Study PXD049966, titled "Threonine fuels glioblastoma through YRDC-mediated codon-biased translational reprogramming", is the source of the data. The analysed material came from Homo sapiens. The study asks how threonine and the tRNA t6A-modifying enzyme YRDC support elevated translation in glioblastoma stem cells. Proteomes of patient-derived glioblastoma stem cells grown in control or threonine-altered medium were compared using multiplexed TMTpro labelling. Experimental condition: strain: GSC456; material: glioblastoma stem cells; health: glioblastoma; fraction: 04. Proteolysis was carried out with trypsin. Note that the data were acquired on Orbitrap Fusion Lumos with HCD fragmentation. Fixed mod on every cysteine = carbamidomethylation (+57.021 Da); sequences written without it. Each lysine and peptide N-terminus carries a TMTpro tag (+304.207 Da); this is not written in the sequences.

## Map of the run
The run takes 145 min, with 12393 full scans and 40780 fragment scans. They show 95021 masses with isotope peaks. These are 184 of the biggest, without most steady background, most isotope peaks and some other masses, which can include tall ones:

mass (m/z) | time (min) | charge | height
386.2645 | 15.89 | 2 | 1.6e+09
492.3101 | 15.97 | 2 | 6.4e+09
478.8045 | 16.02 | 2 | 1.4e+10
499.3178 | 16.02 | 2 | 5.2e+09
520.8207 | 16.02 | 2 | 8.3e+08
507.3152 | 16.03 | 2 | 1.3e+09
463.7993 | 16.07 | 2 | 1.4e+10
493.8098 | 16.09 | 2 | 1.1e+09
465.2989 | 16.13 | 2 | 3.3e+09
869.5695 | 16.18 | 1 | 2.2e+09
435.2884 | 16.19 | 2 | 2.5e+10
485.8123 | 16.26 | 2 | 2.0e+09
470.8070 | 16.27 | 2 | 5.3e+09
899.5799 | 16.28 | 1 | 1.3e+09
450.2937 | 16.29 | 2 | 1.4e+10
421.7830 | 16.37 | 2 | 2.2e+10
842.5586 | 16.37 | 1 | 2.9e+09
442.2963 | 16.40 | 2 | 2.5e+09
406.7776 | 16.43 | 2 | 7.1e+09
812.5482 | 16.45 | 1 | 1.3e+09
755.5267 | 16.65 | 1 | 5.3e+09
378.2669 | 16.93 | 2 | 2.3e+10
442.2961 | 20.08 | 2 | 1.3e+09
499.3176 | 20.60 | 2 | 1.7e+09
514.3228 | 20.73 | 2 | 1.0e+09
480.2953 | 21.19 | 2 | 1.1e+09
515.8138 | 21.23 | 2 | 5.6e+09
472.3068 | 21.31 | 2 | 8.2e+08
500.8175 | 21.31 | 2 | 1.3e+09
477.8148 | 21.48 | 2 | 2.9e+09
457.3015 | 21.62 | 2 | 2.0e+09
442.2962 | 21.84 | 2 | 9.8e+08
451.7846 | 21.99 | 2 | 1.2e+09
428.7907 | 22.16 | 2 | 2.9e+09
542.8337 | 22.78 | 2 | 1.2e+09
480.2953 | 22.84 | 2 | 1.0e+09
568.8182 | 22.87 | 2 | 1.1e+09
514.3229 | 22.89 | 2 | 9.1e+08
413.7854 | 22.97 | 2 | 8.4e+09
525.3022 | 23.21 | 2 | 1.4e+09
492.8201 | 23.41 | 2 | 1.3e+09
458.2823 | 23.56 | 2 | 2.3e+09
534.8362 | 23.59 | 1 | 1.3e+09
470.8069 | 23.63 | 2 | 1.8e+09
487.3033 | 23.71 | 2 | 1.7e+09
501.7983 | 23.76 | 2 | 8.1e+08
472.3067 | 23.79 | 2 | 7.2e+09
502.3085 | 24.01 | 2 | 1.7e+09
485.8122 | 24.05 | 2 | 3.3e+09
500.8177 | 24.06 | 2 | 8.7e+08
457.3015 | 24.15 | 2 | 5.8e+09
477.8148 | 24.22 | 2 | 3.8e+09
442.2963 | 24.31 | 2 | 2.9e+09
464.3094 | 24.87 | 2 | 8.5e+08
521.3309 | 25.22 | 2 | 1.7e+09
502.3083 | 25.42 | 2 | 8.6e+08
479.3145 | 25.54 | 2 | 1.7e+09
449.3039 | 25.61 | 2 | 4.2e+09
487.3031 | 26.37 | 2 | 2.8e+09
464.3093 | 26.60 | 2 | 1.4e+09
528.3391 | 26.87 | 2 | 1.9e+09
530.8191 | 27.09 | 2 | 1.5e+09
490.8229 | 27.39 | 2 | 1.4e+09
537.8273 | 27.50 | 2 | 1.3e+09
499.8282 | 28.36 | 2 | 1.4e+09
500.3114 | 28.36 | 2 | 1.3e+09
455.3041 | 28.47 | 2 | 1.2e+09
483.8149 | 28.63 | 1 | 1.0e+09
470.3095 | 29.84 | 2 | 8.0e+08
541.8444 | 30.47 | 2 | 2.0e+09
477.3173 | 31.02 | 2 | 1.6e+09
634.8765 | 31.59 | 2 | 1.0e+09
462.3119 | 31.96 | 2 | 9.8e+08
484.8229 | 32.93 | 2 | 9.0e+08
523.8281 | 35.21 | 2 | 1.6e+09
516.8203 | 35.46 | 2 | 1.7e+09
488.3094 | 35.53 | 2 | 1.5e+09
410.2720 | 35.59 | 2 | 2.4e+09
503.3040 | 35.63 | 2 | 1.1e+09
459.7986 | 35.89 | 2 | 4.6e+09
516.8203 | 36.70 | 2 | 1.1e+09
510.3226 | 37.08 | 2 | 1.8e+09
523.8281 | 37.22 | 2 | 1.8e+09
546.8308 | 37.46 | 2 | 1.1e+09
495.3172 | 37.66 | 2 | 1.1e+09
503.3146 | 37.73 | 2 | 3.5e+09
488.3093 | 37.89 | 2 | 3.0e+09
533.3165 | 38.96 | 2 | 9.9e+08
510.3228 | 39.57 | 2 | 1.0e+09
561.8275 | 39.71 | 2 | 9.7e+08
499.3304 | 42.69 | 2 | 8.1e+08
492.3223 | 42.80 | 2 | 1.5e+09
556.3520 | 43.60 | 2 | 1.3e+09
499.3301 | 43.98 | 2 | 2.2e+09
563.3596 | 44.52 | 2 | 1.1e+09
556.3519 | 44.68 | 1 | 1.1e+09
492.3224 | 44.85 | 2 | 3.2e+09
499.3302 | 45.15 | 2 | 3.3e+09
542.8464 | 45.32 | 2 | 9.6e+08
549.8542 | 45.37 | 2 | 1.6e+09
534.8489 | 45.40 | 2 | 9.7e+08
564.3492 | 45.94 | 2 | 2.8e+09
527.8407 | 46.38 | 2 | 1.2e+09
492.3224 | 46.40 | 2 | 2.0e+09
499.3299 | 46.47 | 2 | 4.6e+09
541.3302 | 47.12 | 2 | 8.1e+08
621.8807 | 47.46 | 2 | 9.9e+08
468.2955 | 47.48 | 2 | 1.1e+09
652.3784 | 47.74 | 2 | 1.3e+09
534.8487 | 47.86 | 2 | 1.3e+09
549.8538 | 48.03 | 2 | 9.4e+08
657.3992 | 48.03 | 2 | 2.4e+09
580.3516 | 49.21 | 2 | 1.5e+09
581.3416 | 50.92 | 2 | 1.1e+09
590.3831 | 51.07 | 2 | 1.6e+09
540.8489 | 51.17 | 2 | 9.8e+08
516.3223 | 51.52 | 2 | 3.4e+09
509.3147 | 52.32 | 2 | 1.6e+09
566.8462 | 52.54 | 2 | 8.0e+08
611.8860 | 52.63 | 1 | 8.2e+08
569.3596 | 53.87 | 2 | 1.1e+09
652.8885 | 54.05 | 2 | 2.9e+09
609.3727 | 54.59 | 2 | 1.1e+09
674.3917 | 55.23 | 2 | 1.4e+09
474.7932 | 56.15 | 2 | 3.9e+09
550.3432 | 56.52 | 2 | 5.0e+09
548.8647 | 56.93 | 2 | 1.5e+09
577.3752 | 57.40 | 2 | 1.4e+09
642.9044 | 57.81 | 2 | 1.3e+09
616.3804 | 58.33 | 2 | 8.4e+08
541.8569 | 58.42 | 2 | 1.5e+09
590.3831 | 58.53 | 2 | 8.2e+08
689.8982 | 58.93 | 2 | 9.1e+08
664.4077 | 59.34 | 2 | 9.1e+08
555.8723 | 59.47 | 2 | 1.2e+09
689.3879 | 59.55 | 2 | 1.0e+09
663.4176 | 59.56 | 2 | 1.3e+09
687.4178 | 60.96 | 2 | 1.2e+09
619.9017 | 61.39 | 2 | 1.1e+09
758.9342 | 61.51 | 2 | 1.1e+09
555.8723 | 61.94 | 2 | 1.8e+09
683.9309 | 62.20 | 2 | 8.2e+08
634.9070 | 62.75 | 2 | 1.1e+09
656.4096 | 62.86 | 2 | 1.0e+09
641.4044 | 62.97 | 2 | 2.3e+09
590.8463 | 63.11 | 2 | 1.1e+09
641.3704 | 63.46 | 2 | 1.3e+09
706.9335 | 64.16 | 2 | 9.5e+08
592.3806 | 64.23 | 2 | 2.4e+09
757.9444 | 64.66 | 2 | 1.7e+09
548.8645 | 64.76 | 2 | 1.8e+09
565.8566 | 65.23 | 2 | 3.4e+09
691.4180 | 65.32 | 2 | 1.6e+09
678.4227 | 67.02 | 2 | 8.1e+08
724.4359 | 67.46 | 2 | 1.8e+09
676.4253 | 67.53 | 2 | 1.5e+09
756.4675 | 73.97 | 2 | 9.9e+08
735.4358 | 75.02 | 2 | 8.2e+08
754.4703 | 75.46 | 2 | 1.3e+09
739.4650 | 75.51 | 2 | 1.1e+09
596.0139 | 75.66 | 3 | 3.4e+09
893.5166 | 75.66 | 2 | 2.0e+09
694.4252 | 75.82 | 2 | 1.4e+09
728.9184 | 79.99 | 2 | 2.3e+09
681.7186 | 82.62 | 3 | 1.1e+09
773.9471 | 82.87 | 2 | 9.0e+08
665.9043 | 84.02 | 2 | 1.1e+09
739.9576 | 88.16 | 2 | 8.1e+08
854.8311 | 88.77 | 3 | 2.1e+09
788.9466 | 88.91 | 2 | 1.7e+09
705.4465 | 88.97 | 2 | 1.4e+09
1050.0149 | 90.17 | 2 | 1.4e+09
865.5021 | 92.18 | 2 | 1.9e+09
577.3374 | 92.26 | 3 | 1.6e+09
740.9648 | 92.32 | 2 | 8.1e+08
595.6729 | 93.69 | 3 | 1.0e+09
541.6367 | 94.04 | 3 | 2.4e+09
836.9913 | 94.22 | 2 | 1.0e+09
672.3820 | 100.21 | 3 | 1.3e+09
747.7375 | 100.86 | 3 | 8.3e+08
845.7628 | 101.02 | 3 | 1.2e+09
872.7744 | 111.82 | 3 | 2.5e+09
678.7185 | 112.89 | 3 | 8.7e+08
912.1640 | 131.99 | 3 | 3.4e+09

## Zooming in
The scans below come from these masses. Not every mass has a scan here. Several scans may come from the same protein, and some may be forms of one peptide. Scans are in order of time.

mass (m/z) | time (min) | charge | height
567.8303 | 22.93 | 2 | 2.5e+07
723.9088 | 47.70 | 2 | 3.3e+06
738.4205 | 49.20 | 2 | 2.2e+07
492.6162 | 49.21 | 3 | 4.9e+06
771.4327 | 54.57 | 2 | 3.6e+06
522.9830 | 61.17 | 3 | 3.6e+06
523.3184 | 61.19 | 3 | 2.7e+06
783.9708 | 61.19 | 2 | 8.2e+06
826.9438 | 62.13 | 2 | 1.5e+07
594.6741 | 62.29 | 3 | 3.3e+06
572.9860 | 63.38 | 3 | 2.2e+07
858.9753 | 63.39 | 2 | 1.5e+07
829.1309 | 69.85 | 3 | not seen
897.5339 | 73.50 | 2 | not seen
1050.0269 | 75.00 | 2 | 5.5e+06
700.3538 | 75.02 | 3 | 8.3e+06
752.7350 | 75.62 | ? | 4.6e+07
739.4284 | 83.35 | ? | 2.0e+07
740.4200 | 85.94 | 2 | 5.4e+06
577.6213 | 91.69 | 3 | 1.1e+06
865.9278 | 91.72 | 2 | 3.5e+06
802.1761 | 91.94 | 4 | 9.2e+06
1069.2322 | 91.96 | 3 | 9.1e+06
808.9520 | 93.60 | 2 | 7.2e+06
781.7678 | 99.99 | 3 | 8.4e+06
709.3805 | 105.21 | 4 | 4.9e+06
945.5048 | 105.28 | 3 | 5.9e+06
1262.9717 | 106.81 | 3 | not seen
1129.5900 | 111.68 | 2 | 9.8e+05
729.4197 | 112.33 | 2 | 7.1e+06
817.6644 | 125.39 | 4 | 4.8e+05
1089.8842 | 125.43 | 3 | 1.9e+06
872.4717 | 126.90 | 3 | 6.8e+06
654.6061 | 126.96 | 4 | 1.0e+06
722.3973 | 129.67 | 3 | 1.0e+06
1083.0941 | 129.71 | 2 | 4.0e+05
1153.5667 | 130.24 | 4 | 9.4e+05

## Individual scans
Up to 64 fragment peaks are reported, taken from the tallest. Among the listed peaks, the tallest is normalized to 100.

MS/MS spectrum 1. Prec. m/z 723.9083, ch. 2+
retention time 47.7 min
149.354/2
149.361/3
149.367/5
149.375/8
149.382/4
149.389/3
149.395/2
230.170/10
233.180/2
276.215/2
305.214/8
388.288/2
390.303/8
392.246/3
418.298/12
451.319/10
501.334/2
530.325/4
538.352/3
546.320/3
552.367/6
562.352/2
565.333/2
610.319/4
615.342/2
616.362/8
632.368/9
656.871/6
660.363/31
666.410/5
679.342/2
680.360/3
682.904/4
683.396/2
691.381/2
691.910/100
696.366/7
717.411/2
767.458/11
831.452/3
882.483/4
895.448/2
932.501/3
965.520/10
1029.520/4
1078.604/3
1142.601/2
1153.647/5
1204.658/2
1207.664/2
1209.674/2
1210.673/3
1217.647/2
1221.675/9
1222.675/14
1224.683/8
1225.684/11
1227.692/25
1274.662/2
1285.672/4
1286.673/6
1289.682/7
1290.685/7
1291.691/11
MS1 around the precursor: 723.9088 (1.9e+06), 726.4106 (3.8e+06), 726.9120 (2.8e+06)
Peak assignments:
691.910: p-CH4SO 2+
418.298: b1
767.458: y4
965.520: y6-CH4SO
451.319: y1
616.362: b3-CH4SO
305.214: tag ion
390.303: a1
552.367: y2
666.410: y3
882.483: y5
1029.520: y6
680.360: b3
932.501: b6-CH4SO
831.452: b5-CH4SO
565.333: b2
895.448: b5
717.411: b4-CH4SO
501.334: b2-CH4SO
Rank 1: LM(ox)DTNTK
Assignment confidence: 90%

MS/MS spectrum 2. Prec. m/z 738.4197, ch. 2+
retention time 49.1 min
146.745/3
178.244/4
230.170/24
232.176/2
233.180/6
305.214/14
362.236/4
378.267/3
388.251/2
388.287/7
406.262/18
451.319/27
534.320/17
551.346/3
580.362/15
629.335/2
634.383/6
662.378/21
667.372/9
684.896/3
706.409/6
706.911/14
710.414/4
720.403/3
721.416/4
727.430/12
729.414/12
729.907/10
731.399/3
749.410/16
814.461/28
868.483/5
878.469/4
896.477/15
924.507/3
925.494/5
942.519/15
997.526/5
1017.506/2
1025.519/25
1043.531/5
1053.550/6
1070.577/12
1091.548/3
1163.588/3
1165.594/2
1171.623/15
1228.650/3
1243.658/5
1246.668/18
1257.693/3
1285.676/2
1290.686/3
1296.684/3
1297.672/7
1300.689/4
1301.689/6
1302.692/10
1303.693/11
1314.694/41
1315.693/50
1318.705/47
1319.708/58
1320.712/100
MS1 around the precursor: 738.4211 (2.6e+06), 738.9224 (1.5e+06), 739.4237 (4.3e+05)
Peak assignments:
814.461: y4
451.319: y1
1025.519: b6
662.378: b3
406.262: b1
534.320: b2
749.410: b4
896.477: b5
942.519: y5
580.362: y2
305.214: tag ion
729.414: p-H2O 2+
727.430: y3
1070.577: y6
729.907: p-NH3 2+
634.383: a3
1053.550: y6-NH3
997.526: a6
868.483: a5
925.494: y5-NH3
878.469: b5-H2O
721.416: a4
378.267: a1
924.507: y5-H2O
731.399: b4-H2O
Rank 1: TQQSFEK
Assignment confidence: 99%

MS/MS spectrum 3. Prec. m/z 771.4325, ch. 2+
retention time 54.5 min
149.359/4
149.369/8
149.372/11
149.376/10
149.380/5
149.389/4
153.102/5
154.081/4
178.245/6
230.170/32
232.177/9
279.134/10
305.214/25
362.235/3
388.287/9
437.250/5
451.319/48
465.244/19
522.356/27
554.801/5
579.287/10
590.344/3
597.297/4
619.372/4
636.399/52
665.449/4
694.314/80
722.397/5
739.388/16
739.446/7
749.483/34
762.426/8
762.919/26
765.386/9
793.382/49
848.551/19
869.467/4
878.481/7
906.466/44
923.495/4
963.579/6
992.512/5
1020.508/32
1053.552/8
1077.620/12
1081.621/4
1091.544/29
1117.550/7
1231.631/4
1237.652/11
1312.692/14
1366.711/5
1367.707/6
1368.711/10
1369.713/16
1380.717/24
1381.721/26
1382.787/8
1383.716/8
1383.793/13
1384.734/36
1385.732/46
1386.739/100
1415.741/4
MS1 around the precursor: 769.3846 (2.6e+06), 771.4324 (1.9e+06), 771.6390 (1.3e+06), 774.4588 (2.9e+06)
Peak assignments:
694.314: b3
636.399: y3
793.382: b4
451.319: y1
906.466: b5
749.483: y4
1020.508: b6
1091.544: b7
522.356: y2
762.919: p-NH3 2+
305.214: tag ion
848.551: y5
465.244: b1
1077.620: y7
579.287: b2
765.386: a4
762.426: p-H2O 2+
963.579: y6
437.250: a1
992.512: a6
619.372: y3-NH3
Rank 1: CNDVINAK
Assignment confidence: 99%

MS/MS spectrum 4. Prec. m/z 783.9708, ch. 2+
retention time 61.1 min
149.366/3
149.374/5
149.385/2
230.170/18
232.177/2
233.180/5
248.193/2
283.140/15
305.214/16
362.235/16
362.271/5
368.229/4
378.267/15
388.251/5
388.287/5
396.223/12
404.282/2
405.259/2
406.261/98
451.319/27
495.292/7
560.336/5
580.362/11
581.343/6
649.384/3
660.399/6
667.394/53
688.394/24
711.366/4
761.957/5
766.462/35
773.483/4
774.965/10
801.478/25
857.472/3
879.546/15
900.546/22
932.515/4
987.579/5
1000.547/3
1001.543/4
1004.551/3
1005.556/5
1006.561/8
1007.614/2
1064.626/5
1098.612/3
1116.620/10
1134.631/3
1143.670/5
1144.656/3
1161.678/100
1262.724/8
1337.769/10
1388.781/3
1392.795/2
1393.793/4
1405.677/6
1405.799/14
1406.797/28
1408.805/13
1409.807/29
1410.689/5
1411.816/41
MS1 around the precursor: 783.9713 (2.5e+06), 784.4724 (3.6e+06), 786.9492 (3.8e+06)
Peak assignments:
1161.678: y8
406.261: b1
667.394: y3
766.462: y4
451.319: y1
801.478: b5
688.394: b4
900.546: b6
305.214: tag ion
879.546: y5
378.267: a1
283.140: int PGQ
396.223: int PGQI
580.362: y2
774.965: p-H2O 2+
1116.620: b8
495.292: int PGQIV
581.343: y8 2+
660.399: a4
987.579: b7
560.336: b3
1064.626: y7
1143.670: y8-H2O
773.483: a5
1098.612: b8-H2O
1144.656: y8-NH3
649.384: y3-H2O
1007.614: y6
Rank 1: TPGQIVSEK
Assignment confidence: 99%

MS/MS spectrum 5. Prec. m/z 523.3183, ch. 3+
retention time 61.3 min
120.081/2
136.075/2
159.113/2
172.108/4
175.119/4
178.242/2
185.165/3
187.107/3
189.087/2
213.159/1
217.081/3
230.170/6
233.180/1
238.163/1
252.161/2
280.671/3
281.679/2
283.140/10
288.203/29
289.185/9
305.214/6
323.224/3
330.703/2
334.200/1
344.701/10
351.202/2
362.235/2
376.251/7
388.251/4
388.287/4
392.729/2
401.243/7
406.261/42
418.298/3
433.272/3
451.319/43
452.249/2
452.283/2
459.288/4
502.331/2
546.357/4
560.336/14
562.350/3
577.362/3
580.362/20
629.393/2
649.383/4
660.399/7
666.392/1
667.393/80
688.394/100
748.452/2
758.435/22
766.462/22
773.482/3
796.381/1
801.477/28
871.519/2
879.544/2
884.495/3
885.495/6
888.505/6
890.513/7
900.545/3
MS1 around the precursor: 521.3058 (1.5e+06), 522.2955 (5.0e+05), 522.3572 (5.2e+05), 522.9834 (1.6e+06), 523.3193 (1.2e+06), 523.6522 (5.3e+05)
Peak assignments:
688.394: b4
667.393: y3
451.319: y1
406.261: b1
801.477: b5
766.462: y4
580.362: y2
560.336: b3
283.140: int PGQ
660.399: a4
305.214: tag ion
649.383: y3-H2O
773.482: a5
562.350: y2-H2O
185.165: int IV-CO
217.081: int SE
187.107: int VS
900.545: b6
189.087: int SE-CO
281.679: y2-H2O 2+
879.544: y5
748.452: y4-H2O
159.113: int VS-CO
334.200: y3 2+
213.159: int IV
Rank 1: TPGQIVSEK at M+1
Assignment confidence: 99%

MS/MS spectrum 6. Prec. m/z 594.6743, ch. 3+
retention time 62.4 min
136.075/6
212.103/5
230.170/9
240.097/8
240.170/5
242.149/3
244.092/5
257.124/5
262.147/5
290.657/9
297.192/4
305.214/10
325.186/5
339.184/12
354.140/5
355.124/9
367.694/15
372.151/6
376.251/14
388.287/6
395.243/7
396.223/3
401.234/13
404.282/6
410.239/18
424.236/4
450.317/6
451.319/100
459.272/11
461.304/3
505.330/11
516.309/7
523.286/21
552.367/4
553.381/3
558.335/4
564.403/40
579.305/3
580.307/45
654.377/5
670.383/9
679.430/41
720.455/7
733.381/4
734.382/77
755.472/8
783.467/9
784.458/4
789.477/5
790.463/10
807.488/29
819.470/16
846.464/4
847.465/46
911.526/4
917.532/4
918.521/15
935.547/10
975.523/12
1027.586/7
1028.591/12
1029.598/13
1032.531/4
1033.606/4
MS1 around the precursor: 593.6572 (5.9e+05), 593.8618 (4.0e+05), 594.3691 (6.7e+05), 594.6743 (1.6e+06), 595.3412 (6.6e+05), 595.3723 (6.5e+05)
Peak assignments:
451.319: y1
734.382: b5
847.465: b6
580.307: b3
679.430: y3
564.403: y2
807.488: y4
523.286: b2
819.470: a6
918.521: y5-NH3
376.251: b1
975.523: b7
459.272: y5-H2O 2+
935.547: y5
305.214: tag ion
790.463: y4-NH3
783.467: b6-CH4SO
670.383: b5-CH4SO
395.243: y4-H2O 2+
516.309: y6-NH3 2+
372.151: int QQD
789.477: y4-H2O
325.186: int GPGI
244.092: int QD
257.124: int QQ
212.103: int GPG
911.526: b7-CH4SO
917.532: y5-H2O
242.149: int IQ
396.223: int PGIQ
Rank 1: AM(ox)GPGIQQDIK
Assignment confidence: 99%

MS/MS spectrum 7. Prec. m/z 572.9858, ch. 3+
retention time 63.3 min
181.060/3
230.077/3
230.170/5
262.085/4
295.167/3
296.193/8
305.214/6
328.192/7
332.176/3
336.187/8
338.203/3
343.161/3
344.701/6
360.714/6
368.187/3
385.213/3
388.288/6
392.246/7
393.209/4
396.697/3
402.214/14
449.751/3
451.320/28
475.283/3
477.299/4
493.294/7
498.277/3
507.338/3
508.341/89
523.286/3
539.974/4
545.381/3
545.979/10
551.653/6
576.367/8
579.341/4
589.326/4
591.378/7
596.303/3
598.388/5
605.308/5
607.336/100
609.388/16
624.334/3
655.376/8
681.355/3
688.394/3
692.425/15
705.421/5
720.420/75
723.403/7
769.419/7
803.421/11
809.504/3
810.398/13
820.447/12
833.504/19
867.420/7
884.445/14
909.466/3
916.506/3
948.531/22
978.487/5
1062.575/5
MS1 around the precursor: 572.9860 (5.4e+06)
Peak assignments:
607.336: b3
508.341: y2
720.420: b4
451.320: y1
948.531: b6
833.504: b5
692.425: a4
884.445: y5
820.447: y5-CH4SO
655.376: y3
296.193: y3-CH4SO 2+
769.419: y4
867.420: y5-NH3
328.192: y3 2+
591.378: y3-CH4SO
493.294: b2
392.246: b1
551.653: p-CH4SO 3+
305.214: tag ion
705.421: y4-CH4SO
1062.575: b7
262.085: int NM(ox)
579.341: a3
589.326: b3-H2O
230.077: int DN
385.213: y4 2+
475.283: b2-H2O
343.161: int LDN
Rank 1: STNILDNM(ox)GK
Assignment confidence: 99%

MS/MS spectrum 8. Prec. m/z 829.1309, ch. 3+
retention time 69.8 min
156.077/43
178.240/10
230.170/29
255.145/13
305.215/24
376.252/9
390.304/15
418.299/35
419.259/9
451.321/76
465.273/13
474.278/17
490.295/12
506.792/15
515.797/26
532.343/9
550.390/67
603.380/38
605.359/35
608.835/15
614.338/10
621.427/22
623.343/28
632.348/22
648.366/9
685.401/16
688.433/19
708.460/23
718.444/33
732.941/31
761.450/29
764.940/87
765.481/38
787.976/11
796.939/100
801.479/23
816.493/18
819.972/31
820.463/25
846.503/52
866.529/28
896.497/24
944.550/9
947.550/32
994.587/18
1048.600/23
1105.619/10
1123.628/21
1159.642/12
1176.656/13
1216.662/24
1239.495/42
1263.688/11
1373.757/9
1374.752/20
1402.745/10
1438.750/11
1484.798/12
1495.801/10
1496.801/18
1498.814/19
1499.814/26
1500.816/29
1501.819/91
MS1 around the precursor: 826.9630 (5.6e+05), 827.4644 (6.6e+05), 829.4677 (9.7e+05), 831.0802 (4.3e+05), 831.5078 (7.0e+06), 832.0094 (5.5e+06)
Peak assignments:
451.321: y1
550.390: y2
846.503: b5
765.481: y5
605.359: b3
718.444: b4
947.550: b6
866.529: y6
305.215: tag ion
708.460: y4
1048.600: b7
621.427: y3
1123.628: y9
994.587: y8
1176.656: b8
1263.688: b9
1105.619: y9-H2O
376.252: b1
Rank 1: ATQLQTTQSVEGATGSAVK
Assignment confidence: 99%

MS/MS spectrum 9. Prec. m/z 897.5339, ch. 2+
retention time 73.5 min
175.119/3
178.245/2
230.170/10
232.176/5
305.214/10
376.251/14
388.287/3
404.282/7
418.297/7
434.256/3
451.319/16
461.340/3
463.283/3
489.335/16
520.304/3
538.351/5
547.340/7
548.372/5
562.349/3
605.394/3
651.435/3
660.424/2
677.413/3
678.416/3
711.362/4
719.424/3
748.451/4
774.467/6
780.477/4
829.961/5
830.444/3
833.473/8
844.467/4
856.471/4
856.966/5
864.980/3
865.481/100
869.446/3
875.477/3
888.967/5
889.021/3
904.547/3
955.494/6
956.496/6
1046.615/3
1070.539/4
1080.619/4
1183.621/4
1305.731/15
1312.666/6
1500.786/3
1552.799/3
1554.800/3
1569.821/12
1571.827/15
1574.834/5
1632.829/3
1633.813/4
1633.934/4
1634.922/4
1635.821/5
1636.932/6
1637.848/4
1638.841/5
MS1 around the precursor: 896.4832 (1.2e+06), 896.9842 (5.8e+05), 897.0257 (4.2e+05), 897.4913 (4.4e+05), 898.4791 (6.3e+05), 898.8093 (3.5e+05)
Peak assignments:
451.319: y1
305.214: tag ion
748.451: y4
889.021: p-NH3 2+
1046.615: b7
562.349: y2-H2O
520.304: b2
Rank 1: SQTLAQLPAEK
Assignment confidence: 60%

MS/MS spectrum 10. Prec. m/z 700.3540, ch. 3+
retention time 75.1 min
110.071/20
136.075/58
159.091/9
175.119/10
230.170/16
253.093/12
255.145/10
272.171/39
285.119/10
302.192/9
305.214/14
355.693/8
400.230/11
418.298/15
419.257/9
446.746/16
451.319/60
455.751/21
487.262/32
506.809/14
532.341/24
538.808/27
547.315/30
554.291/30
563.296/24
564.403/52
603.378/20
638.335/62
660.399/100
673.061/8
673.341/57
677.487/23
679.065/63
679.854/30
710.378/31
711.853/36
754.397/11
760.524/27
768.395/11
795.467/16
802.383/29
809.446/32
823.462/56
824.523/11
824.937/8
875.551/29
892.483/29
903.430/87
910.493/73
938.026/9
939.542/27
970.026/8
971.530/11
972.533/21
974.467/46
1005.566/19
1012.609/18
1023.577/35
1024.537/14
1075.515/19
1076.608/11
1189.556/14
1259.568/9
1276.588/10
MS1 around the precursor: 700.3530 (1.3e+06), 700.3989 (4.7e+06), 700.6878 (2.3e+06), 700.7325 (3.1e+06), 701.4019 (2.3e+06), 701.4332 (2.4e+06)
Peak assignments:
660.399: b4
903.430: y7
910.493: b6
136.075: immonium Y
673.341: y5
823.462: b5
974.467: y8
272.171: y2
487.262: y4
892.483: b6-H2O
802.383: y6
532.341: b2
603.378: b3
1075.515: y9
795.467: a5
418.298: b1
1189.556: y10
1024.537: b7
305.214: tag ion
400.230: y3
255.145: y2-NH3
1276.588: y11
175.119: y1
1259.568: y11-NH3
159.091: immonium W
Rank 1: LNAGYSNTATEWSQPR
Assignment confidence: 99%

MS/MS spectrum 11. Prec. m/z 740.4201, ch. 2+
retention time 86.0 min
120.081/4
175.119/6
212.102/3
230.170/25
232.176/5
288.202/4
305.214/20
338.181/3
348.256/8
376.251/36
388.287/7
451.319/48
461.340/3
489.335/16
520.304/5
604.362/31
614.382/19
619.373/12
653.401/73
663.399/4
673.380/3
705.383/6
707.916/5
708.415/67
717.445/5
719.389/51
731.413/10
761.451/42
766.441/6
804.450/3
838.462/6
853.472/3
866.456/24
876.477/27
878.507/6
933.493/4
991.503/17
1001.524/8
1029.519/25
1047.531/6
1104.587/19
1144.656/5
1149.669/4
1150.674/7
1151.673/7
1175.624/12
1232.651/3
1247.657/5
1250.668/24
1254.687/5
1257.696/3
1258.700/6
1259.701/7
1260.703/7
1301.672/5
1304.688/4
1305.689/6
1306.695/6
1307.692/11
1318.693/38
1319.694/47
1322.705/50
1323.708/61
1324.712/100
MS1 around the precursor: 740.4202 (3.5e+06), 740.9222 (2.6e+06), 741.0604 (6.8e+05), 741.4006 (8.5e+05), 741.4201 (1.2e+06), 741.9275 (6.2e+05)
Peak assignments:
719.389: b4
451.319: y1
761.451: y3
376.251: b1
604.362: b3
876.477: y4
1029.519: b6
866.456: b5
305.214: tag ion
1104.587: y6
614.382: y2
991.503: y5
489.335: b2
731.413: p-H2O 2+
348.256: a1
1001.524: a6
838.462: a5
120.081: immonium F
461.340: a2
Rank 1: ALDDFYK
Assignment confidence: 99%

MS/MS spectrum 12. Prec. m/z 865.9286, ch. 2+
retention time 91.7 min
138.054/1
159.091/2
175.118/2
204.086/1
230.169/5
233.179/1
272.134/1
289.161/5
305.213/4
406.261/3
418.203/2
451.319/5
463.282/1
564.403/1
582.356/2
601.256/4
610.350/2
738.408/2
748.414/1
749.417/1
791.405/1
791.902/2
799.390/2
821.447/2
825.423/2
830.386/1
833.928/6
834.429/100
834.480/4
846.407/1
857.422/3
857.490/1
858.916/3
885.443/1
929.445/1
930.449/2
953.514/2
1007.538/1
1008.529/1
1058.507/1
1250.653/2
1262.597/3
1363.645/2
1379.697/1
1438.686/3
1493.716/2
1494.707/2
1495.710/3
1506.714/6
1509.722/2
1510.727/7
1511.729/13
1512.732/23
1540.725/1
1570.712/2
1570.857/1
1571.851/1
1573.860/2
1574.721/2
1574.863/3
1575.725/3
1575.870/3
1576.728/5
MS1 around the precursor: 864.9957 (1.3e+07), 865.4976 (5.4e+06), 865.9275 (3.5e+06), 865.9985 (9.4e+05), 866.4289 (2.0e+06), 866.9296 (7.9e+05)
Peak assignments:
833.928: p-CH4SO 2+
289.161: y2
305.213: tag ion
406.261: b1
582.356: a3
175.118: y1
418.203: y3
821.447: b5-CH4SO
610.350: b3
738.408: b4
159.091: immonium W
846.407: y6
272.134: y2-NH3
885.443: b5
929.445: y7-CH4SO
463.282: b2
Rank 1: TGFQM(ox)WLEENR
Assignment confidence: 90%

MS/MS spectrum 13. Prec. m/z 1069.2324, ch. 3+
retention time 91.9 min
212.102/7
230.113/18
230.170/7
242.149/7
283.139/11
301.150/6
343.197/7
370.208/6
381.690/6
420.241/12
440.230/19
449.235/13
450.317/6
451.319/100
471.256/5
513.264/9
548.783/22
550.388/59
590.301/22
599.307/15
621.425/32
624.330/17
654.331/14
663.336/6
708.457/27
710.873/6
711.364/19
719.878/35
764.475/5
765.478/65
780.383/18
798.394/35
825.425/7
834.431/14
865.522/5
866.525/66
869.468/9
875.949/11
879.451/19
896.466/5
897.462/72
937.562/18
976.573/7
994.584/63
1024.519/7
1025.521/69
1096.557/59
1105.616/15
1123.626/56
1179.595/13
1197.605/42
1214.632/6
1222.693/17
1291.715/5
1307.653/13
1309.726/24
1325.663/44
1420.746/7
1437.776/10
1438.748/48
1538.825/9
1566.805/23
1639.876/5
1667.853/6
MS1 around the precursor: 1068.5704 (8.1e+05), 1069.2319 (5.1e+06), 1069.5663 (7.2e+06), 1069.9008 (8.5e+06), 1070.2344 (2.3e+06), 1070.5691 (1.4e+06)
Relative to scan 8, the neutral mass is about 720.30 Da heavier. The peaks in common include scan 8's y1, y2, y3, y4, y5, y6, y8 and y9. Moved by the same mass: that scan's b1 to 1096.557 (b8 here), b3 to 1325.663 (b10 here), b4 to 1438.748 (b11 here), b5 to 1566.805 (b12 here), b6 to 1667.853 (b13 here).
Peak assignments:
451.319: y1
897.462: b6
1025.521: b7
866.525: y6
765.478: y5
994.584: y8
1096.557: b8
550.388: y2
1123.626: y9
1438.748: b11
1325.663: b10
1197.605: b9
798.394: b5
621.425: y3
708.457: y4
1309.726: y11
1566.805: b12
879.451: b6-H2O
711.364: b4
780.383: b5-H2O
230.113: int TQ
937.562: y7
1222.693: y10
624.330: b3
1105.616: y9-H2O
1179.595: b9-H2O
1307.653: b10-H2O
420.241: b1
283.139: int QAT-H2O
1437.776: y12
1538.825: y13
869.468: a6
1420.746: b11-H2O
242.149: int QL
212.102: int TQ-H2O
343.197: int TQL
976.573: y8-H2O
370.208: int QLQ
301.150: int QAT
1667.853: b13
1639.876: y14
471.256: int TQLQ
1291.715: y11-H2O
Rank 1: N(deam)GFSSVQATQLQTTQSVEGATGSAVK
Assignment confidence: 99%

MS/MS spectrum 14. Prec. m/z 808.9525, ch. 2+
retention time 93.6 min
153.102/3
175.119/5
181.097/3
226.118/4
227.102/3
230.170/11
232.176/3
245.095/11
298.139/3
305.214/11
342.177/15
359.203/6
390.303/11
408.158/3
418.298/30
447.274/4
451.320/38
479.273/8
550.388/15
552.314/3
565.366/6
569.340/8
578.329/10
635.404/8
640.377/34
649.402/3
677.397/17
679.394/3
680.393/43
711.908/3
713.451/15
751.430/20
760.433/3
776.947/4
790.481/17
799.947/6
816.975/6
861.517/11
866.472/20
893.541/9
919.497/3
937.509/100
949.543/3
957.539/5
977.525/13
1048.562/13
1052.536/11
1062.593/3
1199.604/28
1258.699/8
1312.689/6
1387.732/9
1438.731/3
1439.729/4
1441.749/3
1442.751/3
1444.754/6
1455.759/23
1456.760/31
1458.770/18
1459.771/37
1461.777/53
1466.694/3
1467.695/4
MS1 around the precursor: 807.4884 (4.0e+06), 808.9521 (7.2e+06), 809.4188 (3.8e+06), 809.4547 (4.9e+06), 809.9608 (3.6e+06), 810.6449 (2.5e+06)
Peak assignments:
937.509: y9
680.393: b3
640.377: y6
418.298: b1
1199.604: y11
751.430: b4
866.472: y8
342.177: y3-NH3
1048.562: b7
977.525: b6
1052.536: y10
305.214: tag ion
390.303: a1
569.340: y5
1258.699: b9
799.947: p-H2O 2+
359.203: y3
565.366: b2
175.119: y1
552.314: y5-NH3
919.497: y9-H2O
298.139: int APE
227.102: int PE
Rank 1: LFDAPEAPLPSR
Assignment confidence: 99%

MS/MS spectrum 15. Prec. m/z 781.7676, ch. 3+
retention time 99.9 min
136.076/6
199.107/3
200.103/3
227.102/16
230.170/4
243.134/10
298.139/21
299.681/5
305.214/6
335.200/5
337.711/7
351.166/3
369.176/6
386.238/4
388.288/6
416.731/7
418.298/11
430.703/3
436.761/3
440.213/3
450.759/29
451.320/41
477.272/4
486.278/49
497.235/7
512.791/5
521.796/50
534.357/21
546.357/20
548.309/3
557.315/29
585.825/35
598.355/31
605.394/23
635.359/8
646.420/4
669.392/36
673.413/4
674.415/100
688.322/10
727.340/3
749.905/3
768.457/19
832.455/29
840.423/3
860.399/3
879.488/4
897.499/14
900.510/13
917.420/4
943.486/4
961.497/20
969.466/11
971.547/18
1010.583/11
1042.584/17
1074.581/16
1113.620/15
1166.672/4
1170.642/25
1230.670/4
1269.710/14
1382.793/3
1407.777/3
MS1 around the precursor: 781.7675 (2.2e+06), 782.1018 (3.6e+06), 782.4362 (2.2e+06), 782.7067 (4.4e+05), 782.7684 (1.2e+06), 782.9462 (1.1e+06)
Peak assignments:
674.415: b3
451.320: y1
669.392: y3
598.355: y2
832.455: y4
1170.642: b9
605.394: y3-CH4SO
298.139: int PEA
534.357: y2-CH4SO
961.497: y5
546.357: b2
768.457: y4-CH4SO
971.547: b6
1042.584: b7
1074.581: y6
227.102: int PE
1113.620: b8
1269.710: b10
897.499: y5-CH4SO
900.510: b5
418.298: b1
1010.583: y6-CH4SO
243.134: int LE
497.235: int PEAAAG
416.731: y4 2+
305.214: tag ion
369.176: int PEAA
136.076: immonium Y
335.200: y3 2+
299.681: y2 2+
1230.670: y8
943.486: y5-H2O
646.420: a3
1166.672: y8-CH4SO
199.107: int PE-CO
440.213: int PEAAA
1382.793: b11
200.103: int AAG
Rank 1: LQQPEAAAGVLEYAM(ox)K
Assignment confidence: 99%

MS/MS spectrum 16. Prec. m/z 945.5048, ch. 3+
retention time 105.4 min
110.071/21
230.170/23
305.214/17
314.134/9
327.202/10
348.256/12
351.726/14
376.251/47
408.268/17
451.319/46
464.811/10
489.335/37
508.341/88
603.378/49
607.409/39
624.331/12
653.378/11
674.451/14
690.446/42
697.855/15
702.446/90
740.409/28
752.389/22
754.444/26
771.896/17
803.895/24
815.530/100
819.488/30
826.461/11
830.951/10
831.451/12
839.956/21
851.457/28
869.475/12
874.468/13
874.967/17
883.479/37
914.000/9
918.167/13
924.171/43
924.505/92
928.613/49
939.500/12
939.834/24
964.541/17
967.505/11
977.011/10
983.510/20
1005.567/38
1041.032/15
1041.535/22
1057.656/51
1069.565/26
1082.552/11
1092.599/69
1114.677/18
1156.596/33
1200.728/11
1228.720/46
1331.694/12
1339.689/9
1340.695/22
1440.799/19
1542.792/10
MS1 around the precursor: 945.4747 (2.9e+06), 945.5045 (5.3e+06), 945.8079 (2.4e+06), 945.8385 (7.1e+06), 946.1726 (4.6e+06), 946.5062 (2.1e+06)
Peak assignments:
815.530: b5
924.505: p-CH4SO 3+ 13C
702.446: b4
508.341: y2
1092.599: y7-CH4SO
1057.656: b7
928.613: b6
603.378: b3
376.251: b1
1228.720: b9
451.319: y1
924.171: p-CH4SO 3+
690.446: y4-CH4SO
607.409: y3
1005.567: y6-CH4SO
489.335: b2
883.479: y5
1156.596: y7
819.488: y5-CH4SO
754.444: y4
1069.565: y6
803.895: y11 2+
939.834: p-NH3 3+
1041.535: b16 2+ 13C
839.956: b13 2+
110.071: immonium H
1440.799: b11
1114.677: b8
305.214: tag ion
874.967: b14-NH3 2+
771.896: y11-CH4SO 2+
697.855: y9 2+
1041.032: b16 2+
674.451: a4
874.468: b14-H2O 2+
831.451: b13-NH3 2+
348.256: a1
939.500: p-H2O 3+
967.505: b15-H2O 2+
1200.728: a9
1542.792: y11-CH4SO
327.202: int INV
830.951: b13-H2O 2+
314.134: int PDT
Rank 1: AINVLLEGNPDTHSWEM(ox)VGK
Assignment confidence: 99%

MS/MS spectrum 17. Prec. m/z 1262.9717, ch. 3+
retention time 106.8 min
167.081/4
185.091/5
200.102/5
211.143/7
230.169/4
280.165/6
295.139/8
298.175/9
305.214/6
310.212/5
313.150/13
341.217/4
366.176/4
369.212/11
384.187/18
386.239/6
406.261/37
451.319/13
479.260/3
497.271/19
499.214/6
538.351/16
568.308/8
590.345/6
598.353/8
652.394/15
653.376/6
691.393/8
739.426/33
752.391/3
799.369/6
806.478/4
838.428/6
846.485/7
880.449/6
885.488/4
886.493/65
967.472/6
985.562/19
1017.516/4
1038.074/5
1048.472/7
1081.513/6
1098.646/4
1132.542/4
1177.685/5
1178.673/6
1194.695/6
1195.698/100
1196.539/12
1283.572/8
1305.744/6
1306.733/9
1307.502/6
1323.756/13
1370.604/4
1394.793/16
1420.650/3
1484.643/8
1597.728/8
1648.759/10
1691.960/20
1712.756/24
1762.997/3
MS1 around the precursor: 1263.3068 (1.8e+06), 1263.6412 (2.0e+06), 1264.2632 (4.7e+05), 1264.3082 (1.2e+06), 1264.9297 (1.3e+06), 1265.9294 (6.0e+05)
Peak assignments:
1195.698: y8
886.493: y5
406.261: b1
739.426: y4
1712.756: b13
1691.960: y13
497.271: int PSLAQ
985.562: y6
384.187: int PSQA
1394.793: y10
538.351: y2
652.394: y3
1323.756: y9
313.150: int PSQ
451.319: y1
1196.539: b8
369.212: int APSL
1648.759: b13-CH4SO
1306.733: y9-NH3
298.175: int PSL
1597.728: b12
1283.572: b9
598.353: y8 2+
295.139: int PSQ-H2O
691.393: b4
1484.643: b11
846.485: y13 2+
211.143: int PL
967.472: b6
590.345: b3
305.214: tag ion
280.165: int PSL-H2O
1081.513: b7
1178.673: y8-NH3
653.376: y9-H2O 2+
1305.744: y9-H2O
838.428: b5
185.091: int PS
310.212: int PLV
1038.074: y17 2+
200.102: int QA
1177.685: y8-H2O
1098.646: y7
167.081: int PS-H2O
1017.516: b7-CH4SO
1370.604: b10
1132.542: b8-CH4SO
1762.997: y14
1420.650: b11-CH4SO
Rank 1: TPSTM(ox)ENDSSNLDPSQAPSLAQPLVFSNSK
Assignment confidence: 99%

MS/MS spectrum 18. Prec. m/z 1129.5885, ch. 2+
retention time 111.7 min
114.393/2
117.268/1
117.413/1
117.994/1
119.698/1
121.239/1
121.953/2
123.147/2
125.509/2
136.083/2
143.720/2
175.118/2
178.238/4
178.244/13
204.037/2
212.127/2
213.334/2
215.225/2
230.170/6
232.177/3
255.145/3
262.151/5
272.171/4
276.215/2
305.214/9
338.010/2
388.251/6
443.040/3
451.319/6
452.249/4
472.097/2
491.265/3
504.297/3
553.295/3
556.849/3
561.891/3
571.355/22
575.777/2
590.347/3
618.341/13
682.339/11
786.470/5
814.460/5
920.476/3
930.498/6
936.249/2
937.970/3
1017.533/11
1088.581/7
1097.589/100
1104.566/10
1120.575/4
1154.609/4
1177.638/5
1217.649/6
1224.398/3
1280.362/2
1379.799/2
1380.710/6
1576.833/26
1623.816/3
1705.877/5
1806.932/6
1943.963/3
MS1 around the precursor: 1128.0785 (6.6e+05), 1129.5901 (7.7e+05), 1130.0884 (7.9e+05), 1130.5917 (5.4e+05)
Peak assignments:
1097.589: p-CH4SO 2+
1576.833: y14
571.355: y5
618.341: b3-CH4SO
1017.533: y9
682.339: b3
1104.566: y10
305.214: tag ion
1380.710: y12
1217.649: y11
1806.932: y16
1177.638: b8-CH4SO
814.460: b5-CH4SO
1705.877: y15
452.249: b1
1120.575: p-H2O 2+
272.171: y2
1154.609: b7
255.145: y2-NH3
920.476: y8
553.295: b2
1623.816: b12-CH4SO
175.118: y1
Rank 1: M(ox)TEPVYLSPSFDSVLPR
Assignment confidence: 99%

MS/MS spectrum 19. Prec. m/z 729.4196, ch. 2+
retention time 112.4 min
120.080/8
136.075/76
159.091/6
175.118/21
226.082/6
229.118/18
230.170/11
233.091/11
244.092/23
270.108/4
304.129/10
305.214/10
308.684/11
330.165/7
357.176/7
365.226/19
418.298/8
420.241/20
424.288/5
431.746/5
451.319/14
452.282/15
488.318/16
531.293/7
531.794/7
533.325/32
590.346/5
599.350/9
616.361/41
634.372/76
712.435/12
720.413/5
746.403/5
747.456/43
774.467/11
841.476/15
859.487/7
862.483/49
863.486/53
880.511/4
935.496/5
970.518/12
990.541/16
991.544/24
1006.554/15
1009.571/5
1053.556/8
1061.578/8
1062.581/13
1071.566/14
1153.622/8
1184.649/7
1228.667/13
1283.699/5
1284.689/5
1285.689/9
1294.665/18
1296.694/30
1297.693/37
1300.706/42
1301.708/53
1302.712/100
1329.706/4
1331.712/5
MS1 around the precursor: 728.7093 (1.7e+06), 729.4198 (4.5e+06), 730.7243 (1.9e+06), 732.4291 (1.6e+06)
Peak assignments:
175.118: y1
488.318: y4
841.476: b4
1006.554: y8
452.282: b1
1071.566: b6
970.518: b5
712.435: b3
305.214: tag ion
599.350: b2
120.080: immonium F
1053.556: b6-H2O
1184.649: b7
859.487: y7
746.403: y6
424.288: a1
720.413: p-H2O 2+
Rank 1: FFLEETLVR
Assignment confidence: 99%

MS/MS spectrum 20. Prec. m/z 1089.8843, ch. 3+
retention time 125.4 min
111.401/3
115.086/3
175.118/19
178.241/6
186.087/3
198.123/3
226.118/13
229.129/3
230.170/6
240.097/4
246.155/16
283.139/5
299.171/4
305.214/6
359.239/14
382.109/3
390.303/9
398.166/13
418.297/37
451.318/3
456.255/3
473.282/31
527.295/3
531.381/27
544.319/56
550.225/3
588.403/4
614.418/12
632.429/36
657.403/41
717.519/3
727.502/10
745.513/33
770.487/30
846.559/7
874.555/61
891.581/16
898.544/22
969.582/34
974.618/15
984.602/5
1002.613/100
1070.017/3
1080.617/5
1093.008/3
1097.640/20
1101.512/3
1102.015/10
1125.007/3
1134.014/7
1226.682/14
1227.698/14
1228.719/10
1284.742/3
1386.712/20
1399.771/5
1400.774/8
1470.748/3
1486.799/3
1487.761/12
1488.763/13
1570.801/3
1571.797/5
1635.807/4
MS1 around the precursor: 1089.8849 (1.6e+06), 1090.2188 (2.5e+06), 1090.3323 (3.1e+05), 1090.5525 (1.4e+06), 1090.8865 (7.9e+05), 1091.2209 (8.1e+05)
Peak assignments:
1002.613: b6
874.555: b5
544.319: y5
657.403: y6
418.297: b1
632.429: b3
969.582: y9
745.513: b4
473.282: y4
770.487: y7
531.381: b2
898.544: y8
1386.712: y12
1097.640: y10
175.118: y1
246.155: y2
974.618: a6
359.239: y3
1226.682: y11
1488.763: y13 13C
226.118: int QP
398.166: int PQGD
614.418: b3-H2O
1487.761: y13
727.502: b4-H2O
390.303: a1
1400.774: b10 13C
846.559: a5
305.214: tag ion
984.602: b6-H2O
1399.771: b10
1571.797: y14-CH4SO 13C
283.139: int PQG
1080.617: y10-NH3
299.171: int LAN
198.123: int QP-CO
1486.799: b11
1125.007: y20-NH3 2+
229.129: y2-NH3
1570.801: y14-CH4SO
717.519: a4
186.087: int QG
456.255: y4-NH3
1284.742: b9
382.109: int SM(ox)M(ox)
527.295: y5-NH3
Rank 1: LLTLEQPQGDSM(ox)M(ox)TCEQAQLLANLAR
Assignment confidence: 99%

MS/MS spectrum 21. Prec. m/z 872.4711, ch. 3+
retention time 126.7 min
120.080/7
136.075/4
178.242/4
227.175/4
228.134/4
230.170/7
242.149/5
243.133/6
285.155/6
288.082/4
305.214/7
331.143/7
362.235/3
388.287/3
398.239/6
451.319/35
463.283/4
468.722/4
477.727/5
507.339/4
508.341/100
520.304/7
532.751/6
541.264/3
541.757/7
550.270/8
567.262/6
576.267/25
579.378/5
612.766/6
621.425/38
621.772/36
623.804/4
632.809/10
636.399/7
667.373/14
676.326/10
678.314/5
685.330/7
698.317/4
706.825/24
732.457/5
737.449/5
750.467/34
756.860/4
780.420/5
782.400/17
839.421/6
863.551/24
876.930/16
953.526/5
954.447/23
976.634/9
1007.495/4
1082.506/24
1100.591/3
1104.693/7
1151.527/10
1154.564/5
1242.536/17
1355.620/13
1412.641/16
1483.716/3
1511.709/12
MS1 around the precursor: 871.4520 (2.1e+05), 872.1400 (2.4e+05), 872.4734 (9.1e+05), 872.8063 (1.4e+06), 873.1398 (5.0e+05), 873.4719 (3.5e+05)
Peak assignments:
508.341: y2
621.425: y3
451.319: y1
750.467: y4
1082.506: b8
863.551: y5
954.447: b7
1242.536: b9
782.400: b5
1412.641: b11
667.373: b4
1355.620: b10
1511.709: b12
976.634: y6
120.080: immonium F
331.143: int CLG
305.214: tag ion
1104.693: y7
520.304: b3
839.421: b6
285.155: int GVQ
243.133: int LE
398.239: int LGVQ
242.149: int QL
732.457: y4-H2O
228.134: int VQ
463.283: b2
227.175: int LL
288.082: int DGD
1483.716: a12
362.235: b1
Rank 1: GTGFDGDQCLGVQLLELGK
Assignment confidence: 99%

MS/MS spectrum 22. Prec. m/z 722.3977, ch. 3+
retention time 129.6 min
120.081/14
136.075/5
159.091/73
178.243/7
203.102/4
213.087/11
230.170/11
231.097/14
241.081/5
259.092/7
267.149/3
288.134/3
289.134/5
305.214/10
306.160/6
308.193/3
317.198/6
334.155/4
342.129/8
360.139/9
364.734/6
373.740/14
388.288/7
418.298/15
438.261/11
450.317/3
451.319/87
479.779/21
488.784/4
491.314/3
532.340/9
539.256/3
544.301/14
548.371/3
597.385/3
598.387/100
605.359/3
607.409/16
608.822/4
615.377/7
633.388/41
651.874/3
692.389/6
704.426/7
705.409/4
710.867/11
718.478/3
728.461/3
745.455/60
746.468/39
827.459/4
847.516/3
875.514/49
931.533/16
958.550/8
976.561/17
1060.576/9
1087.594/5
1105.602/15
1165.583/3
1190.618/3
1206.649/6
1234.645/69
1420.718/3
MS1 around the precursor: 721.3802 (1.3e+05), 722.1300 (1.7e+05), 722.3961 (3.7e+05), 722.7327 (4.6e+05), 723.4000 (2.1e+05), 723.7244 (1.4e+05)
Peak assignments:
598.387: y2
451.319: y1
159.091: immonium W
1234.645: b8
745.455: y3
875.514: b5
633.388: b3
746.468: b4
976.561: b6
931.533: y4
418.298: b1
1105.602: b7
231.097: int ET
120.081: immonium F
213.087: int ET-H2O
305.214: tag ion
532.340: b2
1060.576: y5
360.139: int ETE
958.550: b6-H2O
342.129: int ETE-H2O
615.377: b3-H2O
259.092: int EE
1206.649: a8
306.160: int WF-CO
1087.594: b7-H2O
241.081: int EE-H2O
203.102: int ET-CO
334.155: int WF
847.516: a5
1420.718: b9
728.461: b4-H2O
718.478: a4
Rank 1: LNTLETEEWFFK
Assignment confidence: 99%

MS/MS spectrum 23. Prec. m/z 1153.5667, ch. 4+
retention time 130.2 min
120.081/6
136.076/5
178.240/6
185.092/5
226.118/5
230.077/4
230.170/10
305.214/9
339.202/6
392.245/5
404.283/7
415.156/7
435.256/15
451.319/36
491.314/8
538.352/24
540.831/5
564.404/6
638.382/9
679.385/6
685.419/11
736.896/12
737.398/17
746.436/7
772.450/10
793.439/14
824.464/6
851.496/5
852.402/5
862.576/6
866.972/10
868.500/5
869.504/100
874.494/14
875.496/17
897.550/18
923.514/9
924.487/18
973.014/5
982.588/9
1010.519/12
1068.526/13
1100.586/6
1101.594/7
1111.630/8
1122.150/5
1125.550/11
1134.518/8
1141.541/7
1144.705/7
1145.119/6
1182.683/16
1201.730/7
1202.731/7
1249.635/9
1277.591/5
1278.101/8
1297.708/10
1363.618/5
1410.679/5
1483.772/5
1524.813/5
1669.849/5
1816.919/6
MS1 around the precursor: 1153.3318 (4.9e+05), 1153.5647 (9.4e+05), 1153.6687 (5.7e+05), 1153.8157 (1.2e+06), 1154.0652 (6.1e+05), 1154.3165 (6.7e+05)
Peak assignments:
869.504: y5
451.319: y1
538.352: y2
924.487: b10 2+
737.398: b7 2+ 13C
435.256: y5 2+
793.439: b8 2+
1010.519: b12 2+
736.896: b7 2+
685.419: y3
772.450: y4
866.972: b9 2+
305.214: tag ion
982.588: y6
1111.630: y7
1278.101: b17 2+ 13C
404.283: b1
1141.541: b14 2+
415.156: int NDNA
120.081: immonium F
679.385: b6 2+
540.831: b4 2+
1363.618: b19 2+
851.496: y5-H2O
185.092: int PS
136.076: immonium Y
1277.591: b17 2+
230.077: int ND
Rank 1: VEKDYNDLFDGDDM(ox)SNAGDFLNDNAVEIPSFSK at M+1
Assignment confidence: 95%

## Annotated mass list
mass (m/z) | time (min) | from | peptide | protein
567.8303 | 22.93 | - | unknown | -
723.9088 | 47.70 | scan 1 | LM(ox)DTNTK | MTOR
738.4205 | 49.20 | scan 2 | TQQSFEK | UBAP2L
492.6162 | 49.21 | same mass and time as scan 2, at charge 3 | TQQSFEK | UBAP2L
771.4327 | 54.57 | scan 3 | CNDVINAK | WDHD1
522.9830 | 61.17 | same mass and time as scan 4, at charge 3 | TPGQIVSEK | GATB
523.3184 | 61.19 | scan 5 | TPGQIVSEK at M+1 | GATB
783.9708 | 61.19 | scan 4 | TPGQIVSEK | GATB
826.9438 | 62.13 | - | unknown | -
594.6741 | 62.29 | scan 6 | AM(ox)GPGIQQDIK | MTOR
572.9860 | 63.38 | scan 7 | STNILDNM(ox)GK | WDHD1
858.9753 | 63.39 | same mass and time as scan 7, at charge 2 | STNILDNM(ox)GK | WDHD1
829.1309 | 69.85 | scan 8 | ATQLQTTQSVEGATGSAVK | UBAP2L
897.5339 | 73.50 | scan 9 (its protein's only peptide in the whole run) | SQTLAQLPAEK (uncertain) | HIVEP3, if the peptide is right (rests on one peptide)
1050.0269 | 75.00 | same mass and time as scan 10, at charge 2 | LNAGYSNTATEWSQPR | WDHD1
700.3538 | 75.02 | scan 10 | LNAGYSNTATEWSQPR | WDHD1
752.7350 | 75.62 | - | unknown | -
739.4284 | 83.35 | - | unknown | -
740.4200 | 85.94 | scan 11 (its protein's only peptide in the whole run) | ALDDFYK | PELO (rests on one peptide)
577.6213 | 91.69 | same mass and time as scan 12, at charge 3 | TGFQM(ox)WLEENR | WDHD1
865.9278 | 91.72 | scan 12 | TGFQM(ox)WLEENR | WDHD1
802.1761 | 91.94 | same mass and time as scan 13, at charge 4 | N(deam)GFSSVQATQLQTTQSVEGATGSAVK | UBAP2L
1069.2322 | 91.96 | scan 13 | N(deam)GFSSVQATQLQTTQSVEGATGSAVK | UBAP2L
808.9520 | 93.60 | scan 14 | LFDAPEAPLPSR | MTOR
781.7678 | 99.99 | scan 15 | LQQPEAAAGVLEYAM(ox)K | MTOR
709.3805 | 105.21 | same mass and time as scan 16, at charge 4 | AINVLLEGNPDTHSWEM(ox)VGK | UBAP2L
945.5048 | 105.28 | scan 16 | AINVLLEGNPDTHSWEM(ox)VGK | UBAP2L
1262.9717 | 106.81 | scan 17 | TPSTM(ox)ENDSSNLDPSQAPSLAQPLVFSNSK | UBAP2L
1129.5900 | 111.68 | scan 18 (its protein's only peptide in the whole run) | M(ox)TEPVYLSPSFDSVLPR | NSUN6 (rests on one peptide)
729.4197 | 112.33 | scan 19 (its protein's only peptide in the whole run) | FFLEETLVR | OGFR (rests on one peptide)
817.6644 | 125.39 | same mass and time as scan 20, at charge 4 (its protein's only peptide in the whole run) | LLTLEQPQGDSM(ox)M(ox)TCEQAQLLANLAR | COMTD1 (rests on one peptide)
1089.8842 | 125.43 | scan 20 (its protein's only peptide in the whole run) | LLTLEQPQGDSM(ox)M(ox)TCEQAQLLANLAR | COMTD1 (rests on one peptide)
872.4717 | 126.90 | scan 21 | GTGFDGDQCLGVQLLELGK | WDHD1
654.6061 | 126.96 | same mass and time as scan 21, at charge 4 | GTGFDGDQCLGVQLLELGK | WDHD1
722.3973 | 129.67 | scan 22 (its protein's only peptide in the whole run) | LNTLETEEWFFK | LYN (rests on one peptide)
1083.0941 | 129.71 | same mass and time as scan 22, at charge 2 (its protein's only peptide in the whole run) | LNTLETEEWFFK | LYN (rests on one peptide)
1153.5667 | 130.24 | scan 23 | VEKDYNDLFDGDDM(ox)SNAGDFLNDNAVEIPSFSK at M+1 | WDHD1

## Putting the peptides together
- Scans 1, 6, 14 and 15: 4 peptides of Serine/threonine-protein kinase mTOR (MTOR, P42345). These scans cover residues 492-502, 1121-1132, 1423-1438 and 2431-2437 of its 2549 residues.
- Scans 2, 8, 13, 16 and 17: 5 peptides of Ubiquitin-associated protein 2-like (UBAP2L, Q14157). These scans cover residues 82-101, 291-320, 619-644 and 989-995 of its 1087 residues.
- Scans 3, 7, 10, 12, 21 and 23: 6 peptides of WD repeat and HMG-box DNA-binding protein 1 (WDHD1, O75717). These scans cover residues 180-187, 319-351, 590-608, 841-856, 932-941 and 1020-1030 of its 1129 residues.